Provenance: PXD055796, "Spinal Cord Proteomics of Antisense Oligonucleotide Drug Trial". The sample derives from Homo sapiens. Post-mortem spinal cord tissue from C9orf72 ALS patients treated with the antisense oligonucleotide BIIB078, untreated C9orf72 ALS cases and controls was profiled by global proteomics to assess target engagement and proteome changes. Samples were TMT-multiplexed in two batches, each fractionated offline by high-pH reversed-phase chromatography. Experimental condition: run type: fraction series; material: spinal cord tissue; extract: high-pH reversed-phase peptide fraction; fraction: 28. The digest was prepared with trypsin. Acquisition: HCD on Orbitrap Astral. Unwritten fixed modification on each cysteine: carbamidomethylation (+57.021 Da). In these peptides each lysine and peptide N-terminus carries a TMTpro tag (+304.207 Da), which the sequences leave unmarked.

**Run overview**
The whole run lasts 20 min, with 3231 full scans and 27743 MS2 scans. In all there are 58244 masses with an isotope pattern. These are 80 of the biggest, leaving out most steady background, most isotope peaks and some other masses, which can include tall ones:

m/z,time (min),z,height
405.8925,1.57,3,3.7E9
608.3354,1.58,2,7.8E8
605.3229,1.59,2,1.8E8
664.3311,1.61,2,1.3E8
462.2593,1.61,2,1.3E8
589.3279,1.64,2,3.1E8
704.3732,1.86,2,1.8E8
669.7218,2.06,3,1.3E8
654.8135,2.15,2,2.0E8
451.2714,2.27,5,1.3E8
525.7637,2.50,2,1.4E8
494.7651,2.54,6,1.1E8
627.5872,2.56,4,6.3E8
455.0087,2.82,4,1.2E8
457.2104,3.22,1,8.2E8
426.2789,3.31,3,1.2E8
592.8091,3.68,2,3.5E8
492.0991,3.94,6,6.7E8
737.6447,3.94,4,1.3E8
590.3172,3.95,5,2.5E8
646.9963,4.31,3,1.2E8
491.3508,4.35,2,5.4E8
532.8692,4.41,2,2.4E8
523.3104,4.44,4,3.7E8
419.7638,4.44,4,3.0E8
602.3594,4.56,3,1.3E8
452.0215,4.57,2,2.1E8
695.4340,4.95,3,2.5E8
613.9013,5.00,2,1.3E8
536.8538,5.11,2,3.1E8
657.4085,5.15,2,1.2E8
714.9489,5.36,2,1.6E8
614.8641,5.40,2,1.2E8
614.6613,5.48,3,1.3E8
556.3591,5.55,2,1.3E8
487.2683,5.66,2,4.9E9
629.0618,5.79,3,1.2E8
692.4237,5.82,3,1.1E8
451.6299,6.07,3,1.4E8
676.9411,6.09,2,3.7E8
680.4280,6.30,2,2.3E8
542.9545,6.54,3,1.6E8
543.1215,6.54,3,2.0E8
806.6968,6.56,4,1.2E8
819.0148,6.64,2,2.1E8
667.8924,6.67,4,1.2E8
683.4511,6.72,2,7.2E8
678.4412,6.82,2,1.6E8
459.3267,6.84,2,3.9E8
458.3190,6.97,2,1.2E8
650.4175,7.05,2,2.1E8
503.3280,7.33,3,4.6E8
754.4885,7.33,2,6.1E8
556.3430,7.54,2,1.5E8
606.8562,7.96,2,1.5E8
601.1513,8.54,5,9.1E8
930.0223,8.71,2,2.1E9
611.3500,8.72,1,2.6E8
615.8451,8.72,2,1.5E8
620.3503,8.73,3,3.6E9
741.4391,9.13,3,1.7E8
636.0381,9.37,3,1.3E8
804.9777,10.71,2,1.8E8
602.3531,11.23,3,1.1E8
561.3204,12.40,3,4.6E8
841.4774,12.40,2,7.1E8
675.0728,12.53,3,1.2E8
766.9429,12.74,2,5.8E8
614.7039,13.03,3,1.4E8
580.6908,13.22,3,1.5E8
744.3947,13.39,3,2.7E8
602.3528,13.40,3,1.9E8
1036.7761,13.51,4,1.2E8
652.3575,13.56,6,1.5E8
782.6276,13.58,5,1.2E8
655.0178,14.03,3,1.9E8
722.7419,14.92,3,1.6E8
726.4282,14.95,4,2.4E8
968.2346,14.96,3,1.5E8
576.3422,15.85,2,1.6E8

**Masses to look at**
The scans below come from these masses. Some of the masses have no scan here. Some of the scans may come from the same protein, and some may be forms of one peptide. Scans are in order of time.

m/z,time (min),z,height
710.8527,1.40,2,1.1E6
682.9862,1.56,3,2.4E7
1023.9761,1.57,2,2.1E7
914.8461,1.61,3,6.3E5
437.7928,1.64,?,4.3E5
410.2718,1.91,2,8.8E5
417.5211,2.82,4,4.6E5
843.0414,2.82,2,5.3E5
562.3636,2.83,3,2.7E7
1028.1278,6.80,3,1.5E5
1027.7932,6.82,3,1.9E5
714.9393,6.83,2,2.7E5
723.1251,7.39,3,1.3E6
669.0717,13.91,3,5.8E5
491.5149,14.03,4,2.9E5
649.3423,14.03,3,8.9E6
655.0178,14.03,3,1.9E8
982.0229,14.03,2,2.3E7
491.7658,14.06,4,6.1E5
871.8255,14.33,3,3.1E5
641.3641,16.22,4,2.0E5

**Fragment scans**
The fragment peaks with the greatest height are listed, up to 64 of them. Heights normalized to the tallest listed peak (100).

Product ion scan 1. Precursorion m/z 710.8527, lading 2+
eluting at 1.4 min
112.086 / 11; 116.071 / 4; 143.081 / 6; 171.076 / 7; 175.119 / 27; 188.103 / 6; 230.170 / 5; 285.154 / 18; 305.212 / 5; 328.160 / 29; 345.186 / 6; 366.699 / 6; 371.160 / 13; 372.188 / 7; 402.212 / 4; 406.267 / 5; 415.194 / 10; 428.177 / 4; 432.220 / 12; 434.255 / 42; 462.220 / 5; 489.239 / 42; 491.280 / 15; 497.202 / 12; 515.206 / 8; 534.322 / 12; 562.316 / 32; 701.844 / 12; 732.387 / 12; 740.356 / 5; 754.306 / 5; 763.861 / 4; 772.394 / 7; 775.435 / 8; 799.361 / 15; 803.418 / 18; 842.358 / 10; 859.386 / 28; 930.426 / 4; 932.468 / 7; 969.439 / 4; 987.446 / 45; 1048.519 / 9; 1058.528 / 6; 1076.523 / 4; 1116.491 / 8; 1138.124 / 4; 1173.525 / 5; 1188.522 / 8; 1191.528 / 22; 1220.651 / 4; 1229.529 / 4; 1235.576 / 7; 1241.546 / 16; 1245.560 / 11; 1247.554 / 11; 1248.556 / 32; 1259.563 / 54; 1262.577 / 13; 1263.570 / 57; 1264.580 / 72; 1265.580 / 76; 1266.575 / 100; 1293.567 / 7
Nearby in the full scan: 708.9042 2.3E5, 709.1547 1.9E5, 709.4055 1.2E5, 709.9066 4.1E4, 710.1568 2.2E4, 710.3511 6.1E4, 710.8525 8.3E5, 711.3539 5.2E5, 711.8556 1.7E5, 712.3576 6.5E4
ID: EGAP[Oxidation]GAEGSP[Oxidation]GR
Certainty: more likely than not
From: Collagen alpha-1(I) chain (COL1A1, P02452), if the peptide is right
Matched peaks:
m/z 112.086: R-NH3 immonium
m/z 175.119: y1
m/z 305.212: whole tag
m/z 328.160: y3-NH3
m/z 345.186: y3
m/z 406.267: a1
m/z 415.194: y4-NH3
m/z 428.177: P[Oxidation]GAEG internal
m/z 432.220: y4
m/z 434.255: b1
m/z 489.239: y5
m/z 491.280: b2
m/z 515.206: P[Oxidation]GAEGS internal
m/z 534.322: a3
m/z 562.316: b3
m/z 701.844: precursor-H2O++
m/z 732.387: b5
m/z 803.418: b6
m/z 842.358: y9-NH3
m/z 859.386: y9
m/z 930.426: y10
m/z 932.468: b7
m/z 969.439: y11-H2O
m/z 987.446: y11
m/z 1048.519: a9
m/z 1058.528: b9-H2O
m/z 1076.523: b9

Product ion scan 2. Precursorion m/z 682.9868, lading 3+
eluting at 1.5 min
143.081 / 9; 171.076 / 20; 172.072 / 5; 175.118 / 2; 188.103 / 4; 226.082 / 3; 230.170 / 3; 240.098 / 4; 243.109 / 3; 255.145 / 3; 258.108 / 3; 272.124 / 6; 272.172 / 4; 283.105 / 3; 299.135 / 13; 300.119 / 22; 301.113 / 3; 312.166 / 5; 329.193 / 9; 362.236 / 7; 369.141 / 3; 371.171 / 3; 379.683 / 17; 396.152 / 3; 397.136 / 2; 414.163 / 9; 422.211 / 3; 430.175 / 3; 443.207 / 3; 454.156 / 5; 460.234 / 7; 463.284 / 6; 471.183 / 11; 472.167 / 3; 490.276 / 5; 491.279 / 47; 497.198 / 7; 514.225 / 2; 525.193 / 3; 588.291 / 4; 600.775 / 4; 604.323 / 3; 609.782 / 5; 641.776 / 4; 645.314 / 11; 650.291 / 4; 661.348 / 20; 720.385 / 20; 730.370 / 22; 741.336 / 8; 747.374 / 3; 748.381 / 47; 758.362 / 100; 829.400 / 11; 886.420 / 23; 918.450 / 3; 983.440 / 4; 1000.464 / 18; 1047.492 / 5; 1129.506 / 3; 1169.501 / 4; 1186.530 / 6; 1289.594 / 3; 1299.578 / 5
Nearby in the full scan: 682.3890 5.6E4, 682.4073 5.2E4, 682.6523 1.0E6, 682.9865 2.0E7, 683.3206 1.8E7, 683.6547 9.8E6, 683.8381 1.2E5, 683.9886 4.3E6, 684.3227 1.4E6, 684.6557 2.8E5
ID: GEP[Oxidation]GSP[Oxidation]GENGAP[Oxidation]GQMGPR
Certainty: highly likely
From: Collagen alpha-1(I) chain (COL1A1, P02452)
Matched peaks:
m/z 143.081: P[Oxidation]G-CO internal
m/z 171.076: P[Oxidation]G internal
m/z 172.072: NG internal
m/z 175.118: y1
m/z 240.098: P[Oxidation]GS-H2O internal
m/z 243.109: NGA internal
m/z 255.145: y2-NH3
m/z 258.108: P[Oxidation]GS internal
m/z 272.172: y2
m/z 283.105: GEN-H2O internal
m/z 299.135: P[Oxidation]GQ internal
m/z 300.119: EP[Oxidation]G internal
m/z 301.113: GEN internal
m/z 312.166: y3-NH3
m/z 329.193: y3
m/z 362.236: b1
m/z 371.171: y7-NH3++
m/z 379.683: y7++
m/z 414.163: P[Oxidation]GEN internal
m/z 430.175: P[Oxidation]GQM internal
m/z 443.207: y4-NH3
m/z 460.234: y4
m/z 463.284: a2
m/z 471.183: P[Oxidation]GENG internal
m/z 491.279: b2
m/z 588.291: y5
m/z 604.323: b3
m/z 641.776: y13-NH3++
m/z 645.314: y6
m/z 650.291: y13++
m/z 661.348: b4
m/z 720.385: a5
m/z 730.370: b5-H2O
m/z 741.336: y7-NH3
m/z 748.381: b5
m/z 758.362: y7
m/z 829.400: y8
m/z 886.420: y9
m/z 918.450: b7
m/z 983.440: y10-NH3
m/z 1000.464: y10
m/z 1047.492: b8
m/z 1129.506: y11
m/z 1169.501: y12-NH3
m/z 1186.530: y12
m/z 1289.594: b11
m/z 1299.578: y13

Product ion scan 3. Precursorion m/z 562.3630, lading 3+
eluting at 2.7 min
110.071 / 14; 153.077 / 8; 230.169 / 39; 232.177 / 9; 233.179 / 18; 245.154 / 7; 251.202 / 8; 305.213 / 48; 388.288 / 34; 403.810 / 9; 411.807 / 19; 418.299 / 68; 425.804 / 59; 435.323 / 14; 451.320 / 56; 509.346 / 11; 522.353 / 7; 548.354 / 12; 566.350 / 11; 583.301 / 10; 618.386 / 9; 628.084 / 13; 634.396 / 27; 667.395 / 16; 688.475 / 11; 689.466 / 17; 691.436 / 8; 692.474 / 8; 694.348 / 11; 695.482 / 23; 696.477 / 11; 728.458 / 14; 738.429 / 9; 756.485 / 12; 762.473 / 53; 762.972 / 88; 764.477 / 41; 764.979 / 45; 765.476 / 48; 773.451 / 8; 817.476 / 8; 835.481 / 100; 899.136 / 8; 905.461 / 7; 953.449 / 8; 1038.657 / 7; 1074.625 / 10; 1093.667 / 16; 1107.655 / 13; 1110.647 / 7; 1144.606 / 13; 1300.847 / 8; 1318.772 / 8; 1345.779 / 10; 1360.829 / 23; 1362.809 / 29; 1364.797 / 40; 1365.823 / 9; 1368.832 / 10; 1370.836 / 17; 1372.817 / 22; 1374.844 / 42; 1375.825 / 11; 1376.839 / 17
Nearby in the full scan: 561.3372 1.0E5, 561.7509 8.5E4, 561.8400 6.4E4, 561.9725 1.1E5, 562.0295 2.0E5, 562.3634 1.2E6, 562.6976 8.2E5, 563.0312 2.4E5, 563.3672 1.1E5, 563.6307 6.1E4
ID: LKPATDK
Certainty: almost certain
From: Calpastatin (CAST, P20810)
Matched peaks:
m/z 305.213: whole tag
m/z 418.299: b1
m/z 425.804: b2++
m/z 451.320: y1
m/z 566.350: y2
m/z 634.396: y6++
m/z 667.395: y3
m/z 738.429: y4
m/z 817.476: y5-H2O
m/z 835.481: y5

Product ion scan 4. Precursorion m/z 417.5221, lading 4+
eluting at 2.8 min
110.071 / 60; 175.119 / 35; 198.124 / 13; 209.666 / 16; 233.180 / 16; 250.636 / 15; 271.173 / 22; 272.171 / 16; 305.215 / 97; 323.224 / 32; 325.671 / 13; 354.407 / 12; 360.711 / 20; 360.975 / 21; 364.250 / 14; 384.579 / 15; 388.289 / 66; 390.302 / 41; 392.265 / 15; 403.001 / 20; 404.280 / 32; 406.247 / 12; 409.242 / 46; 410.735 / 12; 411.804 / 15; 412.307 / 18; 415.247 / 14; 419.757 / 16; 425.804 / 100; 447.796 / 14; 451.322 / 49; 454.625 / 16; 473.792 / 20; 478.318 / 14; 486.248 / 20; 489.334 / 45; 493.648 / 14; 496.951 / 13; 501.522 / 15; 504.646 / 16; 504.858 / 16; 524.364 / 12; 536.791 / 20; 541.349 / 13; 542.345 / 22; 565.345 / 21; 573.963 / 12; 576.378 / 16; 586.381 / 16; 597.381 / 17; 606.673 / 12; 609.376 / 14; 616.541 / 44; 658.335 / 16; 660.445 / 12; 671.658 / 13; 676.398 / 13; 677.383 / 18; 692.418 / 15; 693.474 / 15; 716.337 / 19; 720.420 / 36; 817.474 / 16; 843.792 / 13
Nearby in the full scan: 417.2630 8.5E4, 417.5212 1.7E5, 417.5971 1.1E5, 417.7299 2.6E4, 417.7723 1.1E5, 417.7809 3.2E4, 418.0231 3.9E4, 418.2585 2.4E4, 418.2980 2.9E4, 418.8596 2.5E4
Compared with scan 3, the neutral mass is about 18.01 Da lighter. Recurring here: scan 3's b2++ and y1. Moved by the same mass: that scan's y4 to 720.420, y5 to 817.474.
ID: LKPAT[Dehydrated]DK
Certainty: about even
Runners-up: LKPATD[Dehydrated]K [less likely]
Too few site-determining ions to place the modification firmly.
From: Calpastatin (CAST, P20810)
Matched peaks (best match):
m/z 305.215: whole tag
m/z 360.711: y4++
m/z 390.302: a1
m/z 409.242: y5++
m/z 425.804: b2++
m/z 451.322: y1
m/z 720.420: y4
m/z 817.474: y5

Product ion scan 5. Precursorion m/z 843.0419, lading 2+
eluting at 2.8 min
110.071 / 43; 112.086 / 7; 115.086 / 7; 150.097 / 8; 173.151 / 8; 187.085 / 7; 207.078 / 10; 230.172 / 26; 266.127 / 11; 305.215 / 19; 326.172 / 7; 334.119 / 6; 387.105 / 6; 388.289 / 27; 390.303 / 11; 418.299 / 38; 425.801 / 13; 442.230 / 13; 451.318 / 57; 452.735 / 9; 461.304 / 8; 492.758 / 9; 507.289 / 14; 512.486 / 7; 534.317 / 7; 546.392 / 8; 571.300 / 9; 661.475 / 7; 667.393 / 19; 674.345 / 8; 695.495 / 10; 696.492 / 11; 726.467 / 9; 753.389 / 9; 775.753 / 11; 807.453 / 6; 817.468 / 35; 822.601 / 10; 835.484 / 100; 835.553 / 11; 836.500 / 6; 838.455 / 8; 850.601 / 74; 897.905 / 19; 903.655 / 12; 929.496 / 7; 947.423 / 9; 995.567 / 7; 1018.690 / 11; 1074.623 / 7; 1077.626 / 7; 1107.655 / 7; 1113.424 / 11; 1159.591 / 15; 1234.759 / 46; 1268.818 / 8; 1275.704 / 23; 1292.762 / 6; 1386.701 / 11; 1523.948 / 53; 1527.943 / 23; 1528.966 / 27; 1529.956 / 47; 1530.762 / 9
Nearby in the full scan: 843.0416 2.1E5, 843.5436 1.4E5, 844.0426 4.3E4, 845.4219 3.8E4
Same neutral mass as scan 3, in a different charge state and at about the same time. The peaks in common include scan 3's b1, y1, y3 and y5.
ID: LKPATDK
Certainty: more likely than not
From: Calpastatin (CAST, P20810), if the peptide is right
Matched peaks:
m/z 305.215: whole tag
m/z 390.303: a1
m/z 418.299: b1
m/z 451.318: y1
m/z 667.393: y3
m/z 817.468: y5-H2O
m/z 822.601: a2
m/z 835.484: y5
m/z 850.601: b2
m/z 1018.690: b4
m/z 1234.759: b6

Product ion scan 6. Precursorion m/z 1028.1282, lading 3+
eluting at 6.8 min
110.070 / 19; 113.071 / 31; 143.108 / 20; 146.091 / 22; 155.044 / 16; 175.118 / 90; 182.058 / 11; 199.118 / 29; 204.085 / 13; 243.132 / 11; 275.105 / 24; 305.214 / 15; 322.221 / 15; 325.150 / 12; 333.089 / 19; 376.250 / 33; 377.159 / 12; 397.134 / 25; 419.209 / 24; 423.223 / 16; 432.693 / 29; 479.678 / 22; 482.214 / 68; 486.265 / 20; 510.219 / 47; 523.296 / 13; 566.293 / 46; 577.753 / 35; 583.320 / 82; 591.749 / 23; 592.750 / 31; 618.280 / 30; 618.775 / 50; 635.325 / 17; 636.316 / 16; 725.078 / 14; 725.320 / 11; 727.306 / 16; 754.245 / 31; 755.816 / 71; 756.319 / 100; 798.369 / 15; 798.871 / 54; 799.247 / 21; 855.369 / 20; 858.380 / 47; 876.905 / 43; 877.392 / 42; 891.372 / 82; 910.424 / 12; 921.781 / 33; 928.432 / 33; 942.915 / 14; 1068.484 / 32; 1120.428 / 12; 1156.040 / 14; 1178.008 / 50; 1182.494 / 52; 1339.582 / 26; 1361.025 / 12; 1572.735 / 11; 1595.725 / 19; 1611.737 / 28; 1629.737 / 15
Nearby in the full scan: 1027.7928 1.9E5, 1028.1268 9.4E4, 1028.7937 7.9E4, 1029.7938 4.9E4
ID: CECHAGYVGDGLQCLEESEPPVDR selected as M+1
Certainty: highly likely
From: Stabilin-1 (STAB1, Q9NY15)
Matched peaks:
m/z 110.070: H immonium
m/z 175.118: y1
m/z 305.214: whole tag
m/z 423.223: EPPV internal
m/z 486.265: y4
m/z 510.219: b6++
m/z 566.293: a2
m/z 583.320: y5
m/z 591.749: b7++
m/z 727.306: b10++
m/z 755.816: b11++
m/z 756.319: b11++ isotope
m/z 891.372: b4
m/z 910.424: y8-H2O
m/z 928.432: y8
m/z 1182.494: b7
m/z 1611.737: y14-NH3

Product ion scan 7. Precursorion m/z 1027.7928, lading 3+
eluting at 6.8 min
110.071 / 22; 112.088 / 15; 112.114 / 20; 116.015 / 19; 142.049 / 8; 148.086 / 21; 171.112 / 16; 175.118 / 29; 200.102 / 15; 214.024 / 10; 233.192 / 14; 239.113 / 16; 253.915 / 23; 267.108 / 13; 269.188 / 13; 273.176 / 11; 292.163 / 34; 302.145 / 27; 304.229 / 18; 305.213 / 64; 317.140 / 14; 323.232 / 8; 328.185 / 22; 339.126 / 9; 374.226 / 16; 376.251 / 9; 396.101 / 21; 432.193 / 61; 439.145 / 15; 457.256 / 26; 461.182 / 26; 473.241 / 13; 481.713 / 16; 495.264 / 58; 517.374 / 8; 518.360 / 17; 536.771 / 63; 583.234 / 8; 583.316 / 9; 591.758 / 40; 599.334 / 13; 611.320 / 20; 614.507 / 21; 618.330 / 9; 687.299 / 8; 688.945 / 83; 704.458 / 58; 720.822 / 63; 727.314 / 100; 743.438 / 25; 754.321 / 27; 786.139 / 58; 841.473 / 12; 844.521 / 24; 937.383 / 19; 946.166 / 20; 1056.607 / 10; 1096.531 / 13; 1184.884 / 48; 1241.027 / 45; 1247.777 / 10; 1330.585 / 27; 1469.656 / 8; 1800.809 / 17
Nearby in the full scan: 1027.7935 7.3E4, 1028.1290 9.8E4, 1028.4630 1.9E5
ID: CECHAGYVGDGLQCLEESEPPVDR
Certainty: highly likely
From: Stabilin-1 (STAB1, Q9NY15)
Matched peaks:
m/z 110.071: H immonium
m/z 112.088: R-NH3 immonium
m/z 175.118: y1
m/z 292.163: y5++
m/z 305.213: whole tag
m/z 481.713: b5++
m/z 583.316: y5
m/z 591.758: b7++
m/z 720.822: y12-H2O++
m/z 727.314: b10++
m/z 754.321: b3
m/z 1241.027: b19-H2O++
m/z 1330.585: y11
m/z 1800.809: y16

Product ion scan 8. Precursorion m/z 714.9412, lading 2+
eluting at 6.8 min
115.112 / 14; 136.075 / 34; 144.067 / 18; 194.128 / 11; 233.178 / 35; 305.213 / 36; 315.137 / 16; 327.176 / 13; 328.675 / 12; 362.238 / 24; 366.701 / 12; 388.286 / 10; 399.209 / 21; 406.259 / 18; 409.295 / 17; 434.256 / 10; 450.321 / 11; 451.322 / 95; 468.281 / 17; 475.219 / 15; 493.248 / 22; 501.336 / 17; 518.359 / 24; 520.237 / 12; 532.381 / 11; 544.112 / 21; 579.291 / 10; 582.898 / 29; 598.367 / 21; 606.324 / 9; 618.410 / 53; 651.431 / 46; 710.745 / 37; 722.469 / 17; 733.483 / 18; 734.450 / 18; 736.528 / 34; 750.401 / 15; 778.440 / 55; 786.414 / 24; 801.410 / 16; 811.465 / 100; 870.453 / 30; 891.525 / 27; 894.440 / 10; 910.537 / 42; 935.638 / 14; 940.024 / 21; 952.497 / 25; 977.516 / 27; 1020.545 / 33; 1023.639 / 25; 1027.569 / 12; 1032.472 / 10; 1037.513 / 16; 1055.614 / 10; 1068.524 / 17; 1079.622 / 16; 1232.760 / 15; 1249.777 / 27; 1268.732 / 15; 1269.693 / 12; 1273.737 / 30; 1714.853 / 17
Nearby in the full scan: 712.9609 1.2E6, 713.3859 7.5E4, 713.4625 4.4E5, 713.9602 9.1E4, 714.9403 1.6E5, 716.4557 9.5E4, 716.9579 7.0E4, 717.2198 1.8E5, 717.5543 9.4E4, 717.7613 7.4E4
ID: TLVCLSK
Certainty: almost certain
From: Conserved oligomeric Golgi complex subunit 3 (COG3, Q96JB2)
Matched peaks:
m/z 305.213: whole tag
m/z 406.259: b1
m/z 451.322: y1
m/z 501.336: b2-H2O
m/z 618.410: b3
m/z 651.431: y3
m/z 778.440: b4
m/z 811.465: y4
m/z 891.525: b5
m/z 910.537: y5

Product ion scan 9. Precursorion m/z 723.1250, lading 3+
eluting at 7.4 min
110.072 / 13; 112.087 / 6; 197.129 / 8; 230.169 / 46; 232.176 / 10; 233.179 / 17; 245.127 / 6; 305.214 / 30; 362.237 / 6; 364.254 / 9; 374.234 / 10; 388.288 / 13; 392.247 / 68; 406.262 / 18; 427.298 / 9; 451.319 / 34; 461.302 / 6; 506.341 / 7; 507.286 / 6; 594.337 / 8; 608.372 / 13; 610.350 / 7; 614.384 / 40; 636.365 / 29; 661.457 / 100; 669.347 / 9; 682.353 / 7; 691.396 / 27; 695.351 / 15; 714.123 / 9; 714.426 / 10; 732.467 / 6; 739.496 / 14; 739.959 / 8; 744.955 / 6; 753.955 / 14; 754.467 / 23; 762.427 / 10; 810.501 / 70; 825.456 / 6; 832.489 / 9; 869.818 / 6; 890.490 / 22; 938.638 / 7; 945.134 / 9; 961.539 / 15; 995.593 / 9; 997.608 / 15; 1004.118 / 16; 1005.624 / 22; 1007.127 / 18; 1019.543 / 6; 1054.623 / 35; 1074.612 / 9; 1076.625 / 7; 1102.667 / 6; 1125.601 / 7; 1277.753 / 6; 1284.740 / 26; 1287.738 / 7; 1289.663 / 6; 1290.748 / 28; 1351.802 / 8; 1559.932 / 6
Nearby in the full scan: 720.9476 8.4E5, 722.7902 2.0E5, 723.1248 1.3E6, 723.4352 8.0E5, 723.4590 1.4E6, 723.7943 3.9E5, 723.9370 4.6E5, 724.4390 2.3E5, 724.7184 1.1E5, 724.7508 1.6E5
ID: TLGDAQALKPLK
Certainty: almost certain
From: Inverted formin-2 (INF2, Q27J81)
Matched peaks:
m/z 305.214: whole tag
m/z 406.262: b1
m/z 451.319: y1
m/z 661.457: y3
m/z 691.396: b4
m/z 744.955: b9-H2O++
m/z 753.955: b9++
m/z 762.427: b5
m/z 890.490: b6
m/z 1074.612: b8

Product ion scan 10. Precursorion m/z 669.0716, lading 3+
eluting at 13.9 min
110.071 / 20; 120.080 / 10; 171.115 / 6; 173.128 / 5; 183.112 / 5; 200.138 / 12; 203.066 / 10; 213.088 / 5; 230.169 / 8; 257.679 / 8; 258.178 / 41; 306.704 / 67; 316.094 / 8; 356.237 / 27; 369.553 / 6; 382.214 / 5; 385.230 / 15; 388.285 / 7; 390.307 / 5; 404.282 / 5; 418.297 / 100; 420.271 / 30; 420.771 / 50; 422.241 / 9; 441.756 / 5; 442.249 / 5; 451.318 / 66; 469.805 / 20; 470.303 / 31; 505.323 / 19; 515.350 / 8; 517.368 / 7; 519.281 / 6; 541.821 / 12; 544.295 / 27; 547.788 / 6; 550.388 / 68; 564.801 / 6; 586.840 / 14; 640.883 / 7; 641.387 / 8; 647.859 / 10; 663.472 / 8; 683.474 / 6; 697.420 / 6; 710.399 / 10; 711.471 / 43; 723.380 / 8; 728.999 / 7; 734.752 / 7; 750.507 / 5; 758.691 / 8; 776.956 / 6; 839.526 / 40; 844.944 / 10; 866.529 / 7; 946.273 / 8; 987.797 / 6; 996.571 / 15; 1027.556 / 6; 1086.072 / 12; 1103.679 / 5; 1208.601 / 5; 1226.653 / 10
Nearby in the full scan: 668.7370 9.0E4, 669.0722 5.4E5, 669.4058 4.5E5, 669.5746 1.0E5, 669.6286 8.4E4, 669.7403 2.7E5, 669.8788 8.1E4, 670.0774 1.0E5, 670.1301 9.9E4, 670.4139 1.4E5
ID: LPPVQVAMDSLVK
Certainty: almost certain
From: Hydroxyacid-oxoacid transhydrogenase, mitochondrial (ADHFE1, Q8IWW8)
Matched peaks:
m/z 390.307: a1
m/z 418.297: b1
m/z 422.241: PPVQ internal
m/z 451.318: y1
m/z 515.350: b2
m/z 550.388: y2
m/z 663.472: y3
m/z 683.474: a4
m/z 711.471: b4
m/z 750.507: y4
m/z 839.526: b5
m/z 996.571: y6

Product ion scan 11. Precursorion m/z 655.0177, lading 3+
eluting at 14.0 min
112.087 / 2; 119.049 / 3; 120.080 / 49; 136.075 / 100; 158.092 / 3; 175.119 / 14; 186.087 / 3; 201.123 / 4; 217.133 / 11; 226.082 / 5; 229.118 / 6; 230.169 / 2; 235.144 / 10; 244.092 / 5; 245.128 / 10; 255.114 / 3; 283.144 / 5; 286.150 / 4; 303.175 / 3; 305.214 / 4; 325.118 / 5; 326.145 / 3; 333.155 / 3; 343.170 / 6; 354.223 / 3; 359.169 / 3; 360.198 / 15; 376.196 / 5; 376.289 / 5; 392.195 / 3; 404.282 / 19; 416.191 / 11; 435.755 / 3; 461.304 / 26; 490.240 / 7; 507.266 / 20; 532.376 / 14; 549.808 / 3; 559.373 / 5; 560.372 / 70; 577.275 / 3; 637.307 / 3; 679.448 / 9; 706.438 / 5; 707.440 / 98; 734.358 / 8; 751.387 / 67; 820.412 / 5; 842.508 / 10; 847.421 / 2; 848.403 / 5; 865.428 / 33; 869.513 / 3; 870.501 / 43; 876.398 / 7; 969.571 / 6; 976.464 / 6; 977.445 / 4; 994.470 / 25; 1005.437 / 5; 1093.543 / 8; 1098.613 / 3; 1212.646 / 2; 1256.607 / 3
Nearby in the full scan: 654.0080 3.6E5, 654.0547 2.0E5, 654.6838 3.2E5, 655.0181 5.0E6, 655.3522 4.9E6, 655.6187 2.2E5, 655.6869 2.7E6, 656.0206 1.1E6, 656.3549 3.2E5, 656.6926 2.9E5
ID: VGVFYVENPFFGQR
Certainty: almost certain
From: Protein-arginine deiminase type-2 (PADI2, Q9Y2J8)
Matched peaks:
m/z 112.087: R-NH3 immonium
m/z 120.080: F immonium
m/z 136.075: Y immonium
m/z 158.092: y1-NH3
m/z 175.119: y1
m/z 186.087: GQ internal
m/z 201.123: VE-CO internal
m/z 217.133: PF-CO internal
m/z 226.082: EN-H2O internal
m/z 229.118: VE internal
m/z 244.092: EN internal
m/z 245.128: PF internal
m/z 286.150: y2-NH3
m/z 303.175: y2
m/z 305.214: whole tag
m/z 333.155: FGQ internal
m/z 343.170: y3-NH3
m/z 359.169: NPF internal
m/z 360.198: y3
m/z 376.196: y6++
m/z 376.289: a1
m/z 392.195: PFF internal
m/z 404.282: b1
m/z 461.304: b2
m/z 490.240: y4-NH3
m/z 507.266: y4
m/z 532.376: a3
m/z 560.372: b3
m/z 577.275: PFFGQ internal
m/z 637.307: y5-NH3
m/z 679.448: a4
m/z 707.440: b4
m/z 734.358: y6-NH3
m/z 751.387: y6
m/z 842.508: a5
m/z 848.403: y7-NH3
m/z 865.428: y7
m/z 870.501: b5
m/z 969.571: b6
m/z 976.464: y8-H2O
m/z 977.445: y8-NH3
m/z 994.470: y8
m/z 1093.543: y9
m/z 1098.613: b7
m/z 1212.646: b8
m/z 1256.607: y10

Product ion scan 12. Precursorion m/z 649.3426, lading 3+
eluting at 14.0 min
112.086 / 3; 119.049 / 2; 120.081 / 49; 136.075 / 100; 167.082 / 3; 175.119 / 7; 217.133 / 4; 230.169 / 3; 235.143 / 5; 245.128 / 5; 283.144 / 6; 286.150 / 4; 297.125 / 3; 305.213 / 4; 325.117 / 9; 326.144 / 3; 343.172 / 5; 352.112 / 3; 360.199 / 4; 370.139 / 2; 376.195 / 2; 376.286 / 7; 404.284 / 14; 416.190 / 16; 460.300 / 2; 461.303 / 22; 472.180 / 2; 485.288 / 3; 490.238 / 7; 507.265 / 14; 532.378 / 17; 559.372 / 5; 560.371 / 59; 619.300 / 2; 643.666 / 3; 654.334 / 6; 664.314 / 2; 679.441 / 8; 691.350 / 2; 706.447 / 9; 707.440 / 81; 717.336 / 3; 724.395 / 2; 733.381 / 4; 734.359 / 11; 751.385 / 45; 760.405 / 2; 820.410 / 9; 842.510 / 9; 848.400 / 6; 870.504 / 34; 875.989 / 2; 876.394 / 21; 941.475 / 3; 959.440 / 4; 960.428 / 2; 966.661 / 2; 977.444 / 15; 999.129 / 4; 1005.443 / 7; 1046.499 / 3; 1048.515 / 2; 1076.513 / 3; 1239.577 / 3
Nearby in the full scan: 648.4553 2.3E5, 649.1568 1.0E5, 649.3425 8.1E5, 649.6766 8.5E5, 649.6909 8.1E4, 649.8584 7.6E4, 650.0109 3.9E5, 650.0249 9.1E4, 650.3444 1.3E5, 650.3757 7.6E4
Relative to scan 11, this peptide measures about 17.03 Da lighter. Shared peaks include scan 11's b3, b4, b5, y1, y3, y4, y6 and y6++. Shifted by that mass: that scan's y7 to 848.400, y8 to 977.444, y9 to 1076.513, y10 to 1239.577.
ID: VGVFYVEN[Ammonia-loss]PFFGQR
Certainty: more likely than not
From: Protein-arginine deiminase type-2 (PADI2, Q9Y2J8), if the peptide is right
Matched peaks:
m/z 112.086: R-NH3 immonium
m/z 120.081: F immonium
m/z 136.075: Y immonium
m/z 175.119: y1
m/z 217.133: PF-CO internal
m/z 245.128: PF internal
m/z 286.150: y2-NH3
m/z 305.213: whole tag
m/z 343.172: y3-NH3
m/z 360.199: y3
m/z 376.195: y6++
m/z 376.286: a1
m/z 404.284: b1
m/z 416.190: y7-NH3++
m/z 461.303: b2
m/z 490.238: y4-NH3
m/z 507.265: y4
m/z 532.378: a3
m/z 560.371: b3
m/z 643.666: precursor-NH3+++
m/z 654.334: y5
m/z 679.441: a4
m/z 707.440: b4
m/z 734.359: y6-NH3
m/z 751.385: y6
m/z 842.510: a5
m/z 848.400: y7
m/z 870.504: b5
m/z 959.440: y8-H2O
m/z 960.428: y8-NH3
m/z 977.444: y8
m/z 1076.513: y9
m/z 1239.577: y10

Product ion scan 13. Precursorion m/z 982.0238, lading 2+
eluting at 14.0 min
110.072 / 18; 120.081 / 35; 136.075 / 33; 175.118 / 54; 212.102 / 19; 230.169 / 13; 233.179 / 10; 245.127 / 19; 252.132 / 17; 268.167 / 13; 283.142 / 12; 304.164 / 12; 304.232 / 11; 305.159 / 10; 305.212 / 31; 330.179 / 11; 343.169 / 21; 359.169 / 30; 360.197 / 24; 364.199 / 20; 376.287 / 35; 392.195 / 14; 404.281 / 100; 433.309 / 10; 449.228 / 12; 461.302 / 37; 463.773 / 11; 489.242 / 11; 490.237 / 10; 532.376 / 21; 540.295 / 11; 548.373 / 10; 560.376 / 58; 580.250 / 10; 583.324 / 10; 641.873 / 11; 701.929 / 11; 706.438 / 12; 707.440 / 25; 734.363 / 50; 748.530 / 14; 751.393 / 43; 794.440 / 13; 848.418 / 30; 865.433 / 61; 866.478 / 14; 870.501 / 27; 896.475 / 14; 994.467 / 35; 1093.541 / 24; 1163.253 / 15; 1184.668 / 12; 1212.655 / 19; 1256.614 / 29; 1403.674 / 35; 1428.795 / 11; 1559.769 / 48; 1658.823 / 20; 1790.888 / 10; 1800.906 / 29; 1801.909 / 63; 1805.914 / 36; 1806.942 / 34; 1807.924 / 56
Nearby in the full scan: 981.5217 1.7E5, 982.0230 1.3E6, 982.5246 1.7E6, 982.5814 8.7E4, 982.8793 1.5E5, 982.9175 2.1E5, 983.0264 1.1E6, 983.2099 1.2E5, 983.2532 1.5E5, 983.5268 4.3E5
The same neutral mass as scan 11, at another charge and at about the same time. The peaks in common include that scan's b8, y1, y3, y6, y7, y8, y9 and y10.
ID: VGVFYVENPFFGQR
Certainty: almost certain
From: Protein-arginine deiminase type-2 (PADI2, Q9Y2J8)
Matched peaks:
m/z 120.081: F immonium
m/z 136.075: Y immonium
m/z 175.118: y1
m/z 212.102: NP internal
m/z 245.127: PF internal
m/z 304.164: GVF internal
m/z 305.212: whole tag
m/z 343.169: y3-NH3
m/z 359.169: NPF internal
m/z 360.197: y3
m/z 376.287: a1
m/z 392.195: PFF internal
m/z 404.281: b1
m/z 433.309: a2
m/z 461.302: b2
m/z 490.237: y4-NH3
m/z 532.376: a3
m/z 560.376: b3
m/z 707.440: b4
m/z 734.363: y6-NH3
m/z 751.393: y6
m/z 848.418: y7-NH3
m/z 865.433: y7
m/z 870.501: b5
m/z 994.467: y8
m/z 1093.541: y9
m/z 1184.668: a8
m/z 1212.655: b8
m/z 1256.614: y10
m/z 1403.674: y11
m/z 1559.769: y13

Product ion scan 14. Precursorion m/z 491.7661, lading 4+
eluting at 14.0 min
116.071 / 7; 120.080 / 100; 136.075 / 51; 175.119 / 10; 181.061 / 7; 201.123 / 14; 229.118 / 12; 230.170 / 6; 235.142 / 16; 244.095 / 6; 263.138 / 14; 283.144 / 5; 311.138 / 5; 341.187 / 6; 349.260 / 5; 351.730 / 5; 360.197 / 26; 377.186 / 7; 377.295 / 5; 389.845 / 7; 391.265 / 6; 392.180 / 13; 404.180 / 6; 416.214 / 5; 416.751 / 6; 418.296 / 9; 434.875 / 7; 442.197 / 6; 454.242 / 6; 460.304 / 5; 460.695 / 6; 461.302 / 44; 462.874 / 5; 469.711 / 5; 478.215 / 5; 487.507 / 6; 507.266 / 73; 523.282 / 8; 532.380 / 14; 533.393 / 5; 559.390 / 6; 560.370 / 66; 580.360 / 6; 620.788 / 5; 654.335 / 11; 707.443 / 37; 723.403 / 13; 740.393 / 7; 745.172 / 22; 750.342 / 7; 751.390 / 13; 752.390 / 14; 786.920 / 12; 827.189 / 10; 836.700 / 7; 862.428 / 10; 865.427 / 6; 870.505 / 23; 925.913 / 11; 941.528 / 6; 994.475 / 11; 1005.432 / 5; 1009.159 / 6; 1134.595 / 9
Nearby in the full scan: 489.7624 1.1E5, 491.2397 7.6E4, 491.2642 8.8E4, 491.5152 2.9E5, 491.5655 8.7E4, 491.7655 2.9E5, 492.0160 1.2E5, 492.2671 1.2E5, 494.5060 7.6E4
ID: VGVFYVENPFFGQR selected as M+1
Certainty: almost certain
From: Protein-arginine deiminase type-2 (PADI2, Q9Y2J8)
Matched peaks:
m/z 120.080: F immonium
m/z 136.075: Y immonium
m/z 175.119: y1
m/z 201.123: VE-CO internal
m/z 229.118: VE internal
m/z 235.142: YV-CO internal
m/z 244.095: EN internal
m/z 263.138: YV internal
m/z 283.144: FY-CO internal
m/z 311.138: FY internal
m/z 360.197: y3
m/z 392.180: YVE internal
m/z 461.302: b2
m/z 507.266: y4
m/z 532.380: a3
m/z 560.370: b3
m/z 654.335: y5
m/z 707.443: b4
m/z 751.390: y6
m/z 752.390: y6 isotope
m/z 865.427: y7
m/z 870.505: b5
m/z 994.475: y8

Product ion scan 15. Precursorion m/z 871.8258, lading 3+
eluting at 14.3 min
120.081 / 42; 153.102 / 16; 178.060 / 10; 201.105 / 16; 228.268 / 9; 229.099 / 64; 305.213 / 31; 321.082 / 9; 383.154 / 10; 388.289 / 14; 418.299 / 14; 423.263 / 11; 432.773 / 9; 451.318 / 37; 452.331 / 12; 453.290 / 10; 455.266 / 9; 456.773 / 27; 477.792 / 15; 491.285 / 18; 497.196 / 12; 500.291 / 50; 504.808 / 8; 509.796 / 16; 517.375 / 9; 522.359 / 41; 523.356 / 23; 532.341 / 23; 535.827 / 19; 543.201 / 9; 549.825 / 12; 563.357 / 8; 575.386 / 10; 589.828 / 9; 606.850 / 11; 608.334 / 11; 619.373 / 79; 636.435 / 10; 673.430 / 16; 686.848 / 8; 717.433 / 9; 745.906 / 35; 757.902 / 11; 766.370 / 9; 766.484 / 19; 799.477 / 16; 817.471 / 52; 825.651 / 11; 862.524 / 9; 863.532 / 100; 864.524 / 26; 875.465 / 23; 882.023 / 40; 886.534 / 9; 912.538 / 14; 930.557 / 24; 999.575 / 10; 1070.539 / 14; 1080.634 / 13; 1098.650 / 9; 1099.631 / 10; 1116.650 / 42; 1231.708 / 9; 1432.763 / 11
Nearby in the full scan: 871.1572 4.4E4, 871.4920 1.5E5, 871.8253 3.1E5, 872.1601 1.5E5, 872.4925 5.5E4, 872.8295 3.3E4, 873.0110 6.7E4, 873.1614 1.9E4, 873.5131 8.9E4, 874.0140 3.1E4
ID: LNSPTLSVNSDGFIPMLAK selected as M+1
Certainty: almost certain
From: Conserved oligomeric Golgi complex subunit 3 (COG3, Q96JB2)
Matched peaks:
m/z 120.081: F immonium
m/z 201.105: PM-CO internal
m/z 229.099: PM internal
m/z 305.213: whole tag
m/z 418.299: b1
m/z 451.318: y1
m/z 455.266: IPML internal
m/z 522.359: y2
m/z 532.341: b2
m/z 619.373: b3
m/z 766.484: y4
m/z 799.477: b5-H2O
m/z 817.471: b5
m/z 863.532: y5
m/z 912.538: b6-H2O
m/z 930.557: b6
m/z 999.575: b7-H2O
m/z 1098.650: b8-H2O
m/z 1099.631: b8-NH3
m/z 1116.650: b8
m/z 1432.763: b11

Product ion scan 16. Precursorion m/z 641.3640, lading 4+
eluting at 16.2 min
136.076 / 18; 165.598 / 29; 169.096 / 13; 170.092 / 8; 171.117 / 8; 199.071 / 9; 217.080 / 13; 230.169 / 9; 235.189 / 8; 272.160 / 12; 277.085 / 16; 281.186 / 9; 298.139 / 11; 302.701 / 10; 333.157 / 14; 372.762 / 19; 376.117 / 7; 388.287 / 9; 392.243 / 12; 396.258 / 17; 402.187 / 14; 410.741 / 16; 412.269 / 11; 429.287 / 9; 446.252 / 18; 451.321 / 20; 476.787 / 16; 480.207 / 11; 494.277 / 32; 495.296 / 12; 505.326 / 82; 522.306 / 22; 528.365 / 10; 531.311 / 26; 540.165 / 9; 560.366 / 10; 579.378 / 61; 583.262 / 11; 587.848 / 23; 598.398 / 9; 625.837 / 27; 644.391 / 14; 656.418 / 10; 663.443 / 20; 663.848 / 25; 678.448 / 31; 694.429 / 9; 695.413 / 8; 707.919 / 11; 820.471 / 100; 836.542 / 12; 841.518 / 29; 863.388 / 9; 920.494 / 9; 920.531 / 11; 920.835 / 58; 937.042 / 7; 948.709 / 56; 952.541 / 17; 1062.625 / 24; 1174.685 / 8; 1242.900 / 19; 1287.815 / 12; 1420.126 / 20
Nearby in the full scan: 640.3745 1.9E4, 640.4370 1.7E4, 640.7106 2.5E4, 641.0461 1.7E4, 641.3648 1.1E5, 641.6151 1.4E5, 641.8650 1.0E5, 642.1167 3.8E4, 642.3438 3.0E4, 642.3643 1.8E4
ID: SIVSELAGLLSAM[Oxidation]EYVQK
Certainty: highly likely
From: Signal transducer and activator of transcription 3 (STAT3, P40763)
Matched peaks:
m/z 136.076: Y immonium
m/z 272.160: LSA internal
m/z 392.243: b1
m/z 451.321: y1
m/z 505.326: b2
m/z 579.378: y2
m/z 678.448: y3
m/z 820.471: b5
m/z 841.518: y4
m/z 952.541: y5-H2O
m/z 1174.685: b9

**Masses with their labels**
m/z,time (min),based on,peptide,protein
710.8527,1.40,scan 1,EGAP[Oxidation]GAEGSP[Oxidation]GR (uncertain),"COL1A1, if the peptide is right"
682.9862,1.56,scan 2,GEP[Oxidation]GSP[Oxidation]GENGAP[Oxidation]GQMGPR,COL1A1
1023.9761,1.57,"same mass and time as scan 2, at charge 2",GEP[Oxidation]GSP[Oxidation]GENGAP[Oxidation]GQMGPR,COL1A1
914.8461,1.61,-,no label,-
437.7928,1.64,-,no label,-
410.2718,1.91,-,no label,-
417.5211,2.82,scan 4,LKPAT[Dehydrated]DK (site uncertain),CAST
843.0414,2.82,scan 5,LKPATDK (uncertain),"CAST, if the peptide is right"
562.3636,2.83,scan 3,LKPATDK,CAST
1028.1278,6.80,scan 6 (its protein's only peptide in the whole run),CECHAGYVGDGLQCLEESEPPVDR selected as M+1,STAB1 (rests on one peptide)
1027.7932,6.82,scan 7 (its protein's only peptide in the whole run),CECHAGYVGDGLQCLEESEPPVDR,STAB1 (rests on one peptide)
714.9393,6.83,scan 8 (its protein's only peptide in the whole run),TLVCLSK,COG3 (rests on one peptide)
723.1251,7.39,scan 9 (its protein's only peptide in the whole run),TLGDAQALKPLK,INF2 (rests on one peptide)
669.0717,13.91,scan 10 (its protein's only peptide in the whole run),LPPVQVAMDSLVK,ADHFE1 (rests on one peptide)
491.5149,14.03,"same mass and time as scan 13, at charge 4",VGVFYVENPFFGQR,PADI2
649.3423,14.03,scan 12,VGVFYVEN[Ammonia-loss]PFFGQR (uncertain),"PADI2, if the peptide is right"
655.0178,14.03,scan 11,VGVFYVENPFFGQR,PADI2
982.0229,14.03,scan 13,VGVFYVENPFFGQR,PADI2
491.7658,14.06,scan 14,VGVFYVENPFFGQR selected as M+1,PADI2
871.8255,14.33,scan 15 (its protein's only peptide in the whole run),LNSPTLSVNSDGFIPMLAK selected as M+1,COG3 (rests on one peptide)
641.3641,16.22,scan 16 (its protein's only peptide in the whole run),SIVSELAGLLSAM[Oxidation]EYVQK,STAT3 (rests on one peptide)

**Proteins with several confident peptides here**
- Scans 8 and 15: 2 peptides of Conserved oligomeric Golgi complex subunit 3 (COG3, Q96JB2). These scans cover residues 210-228 and 561-567 of its 828 residues.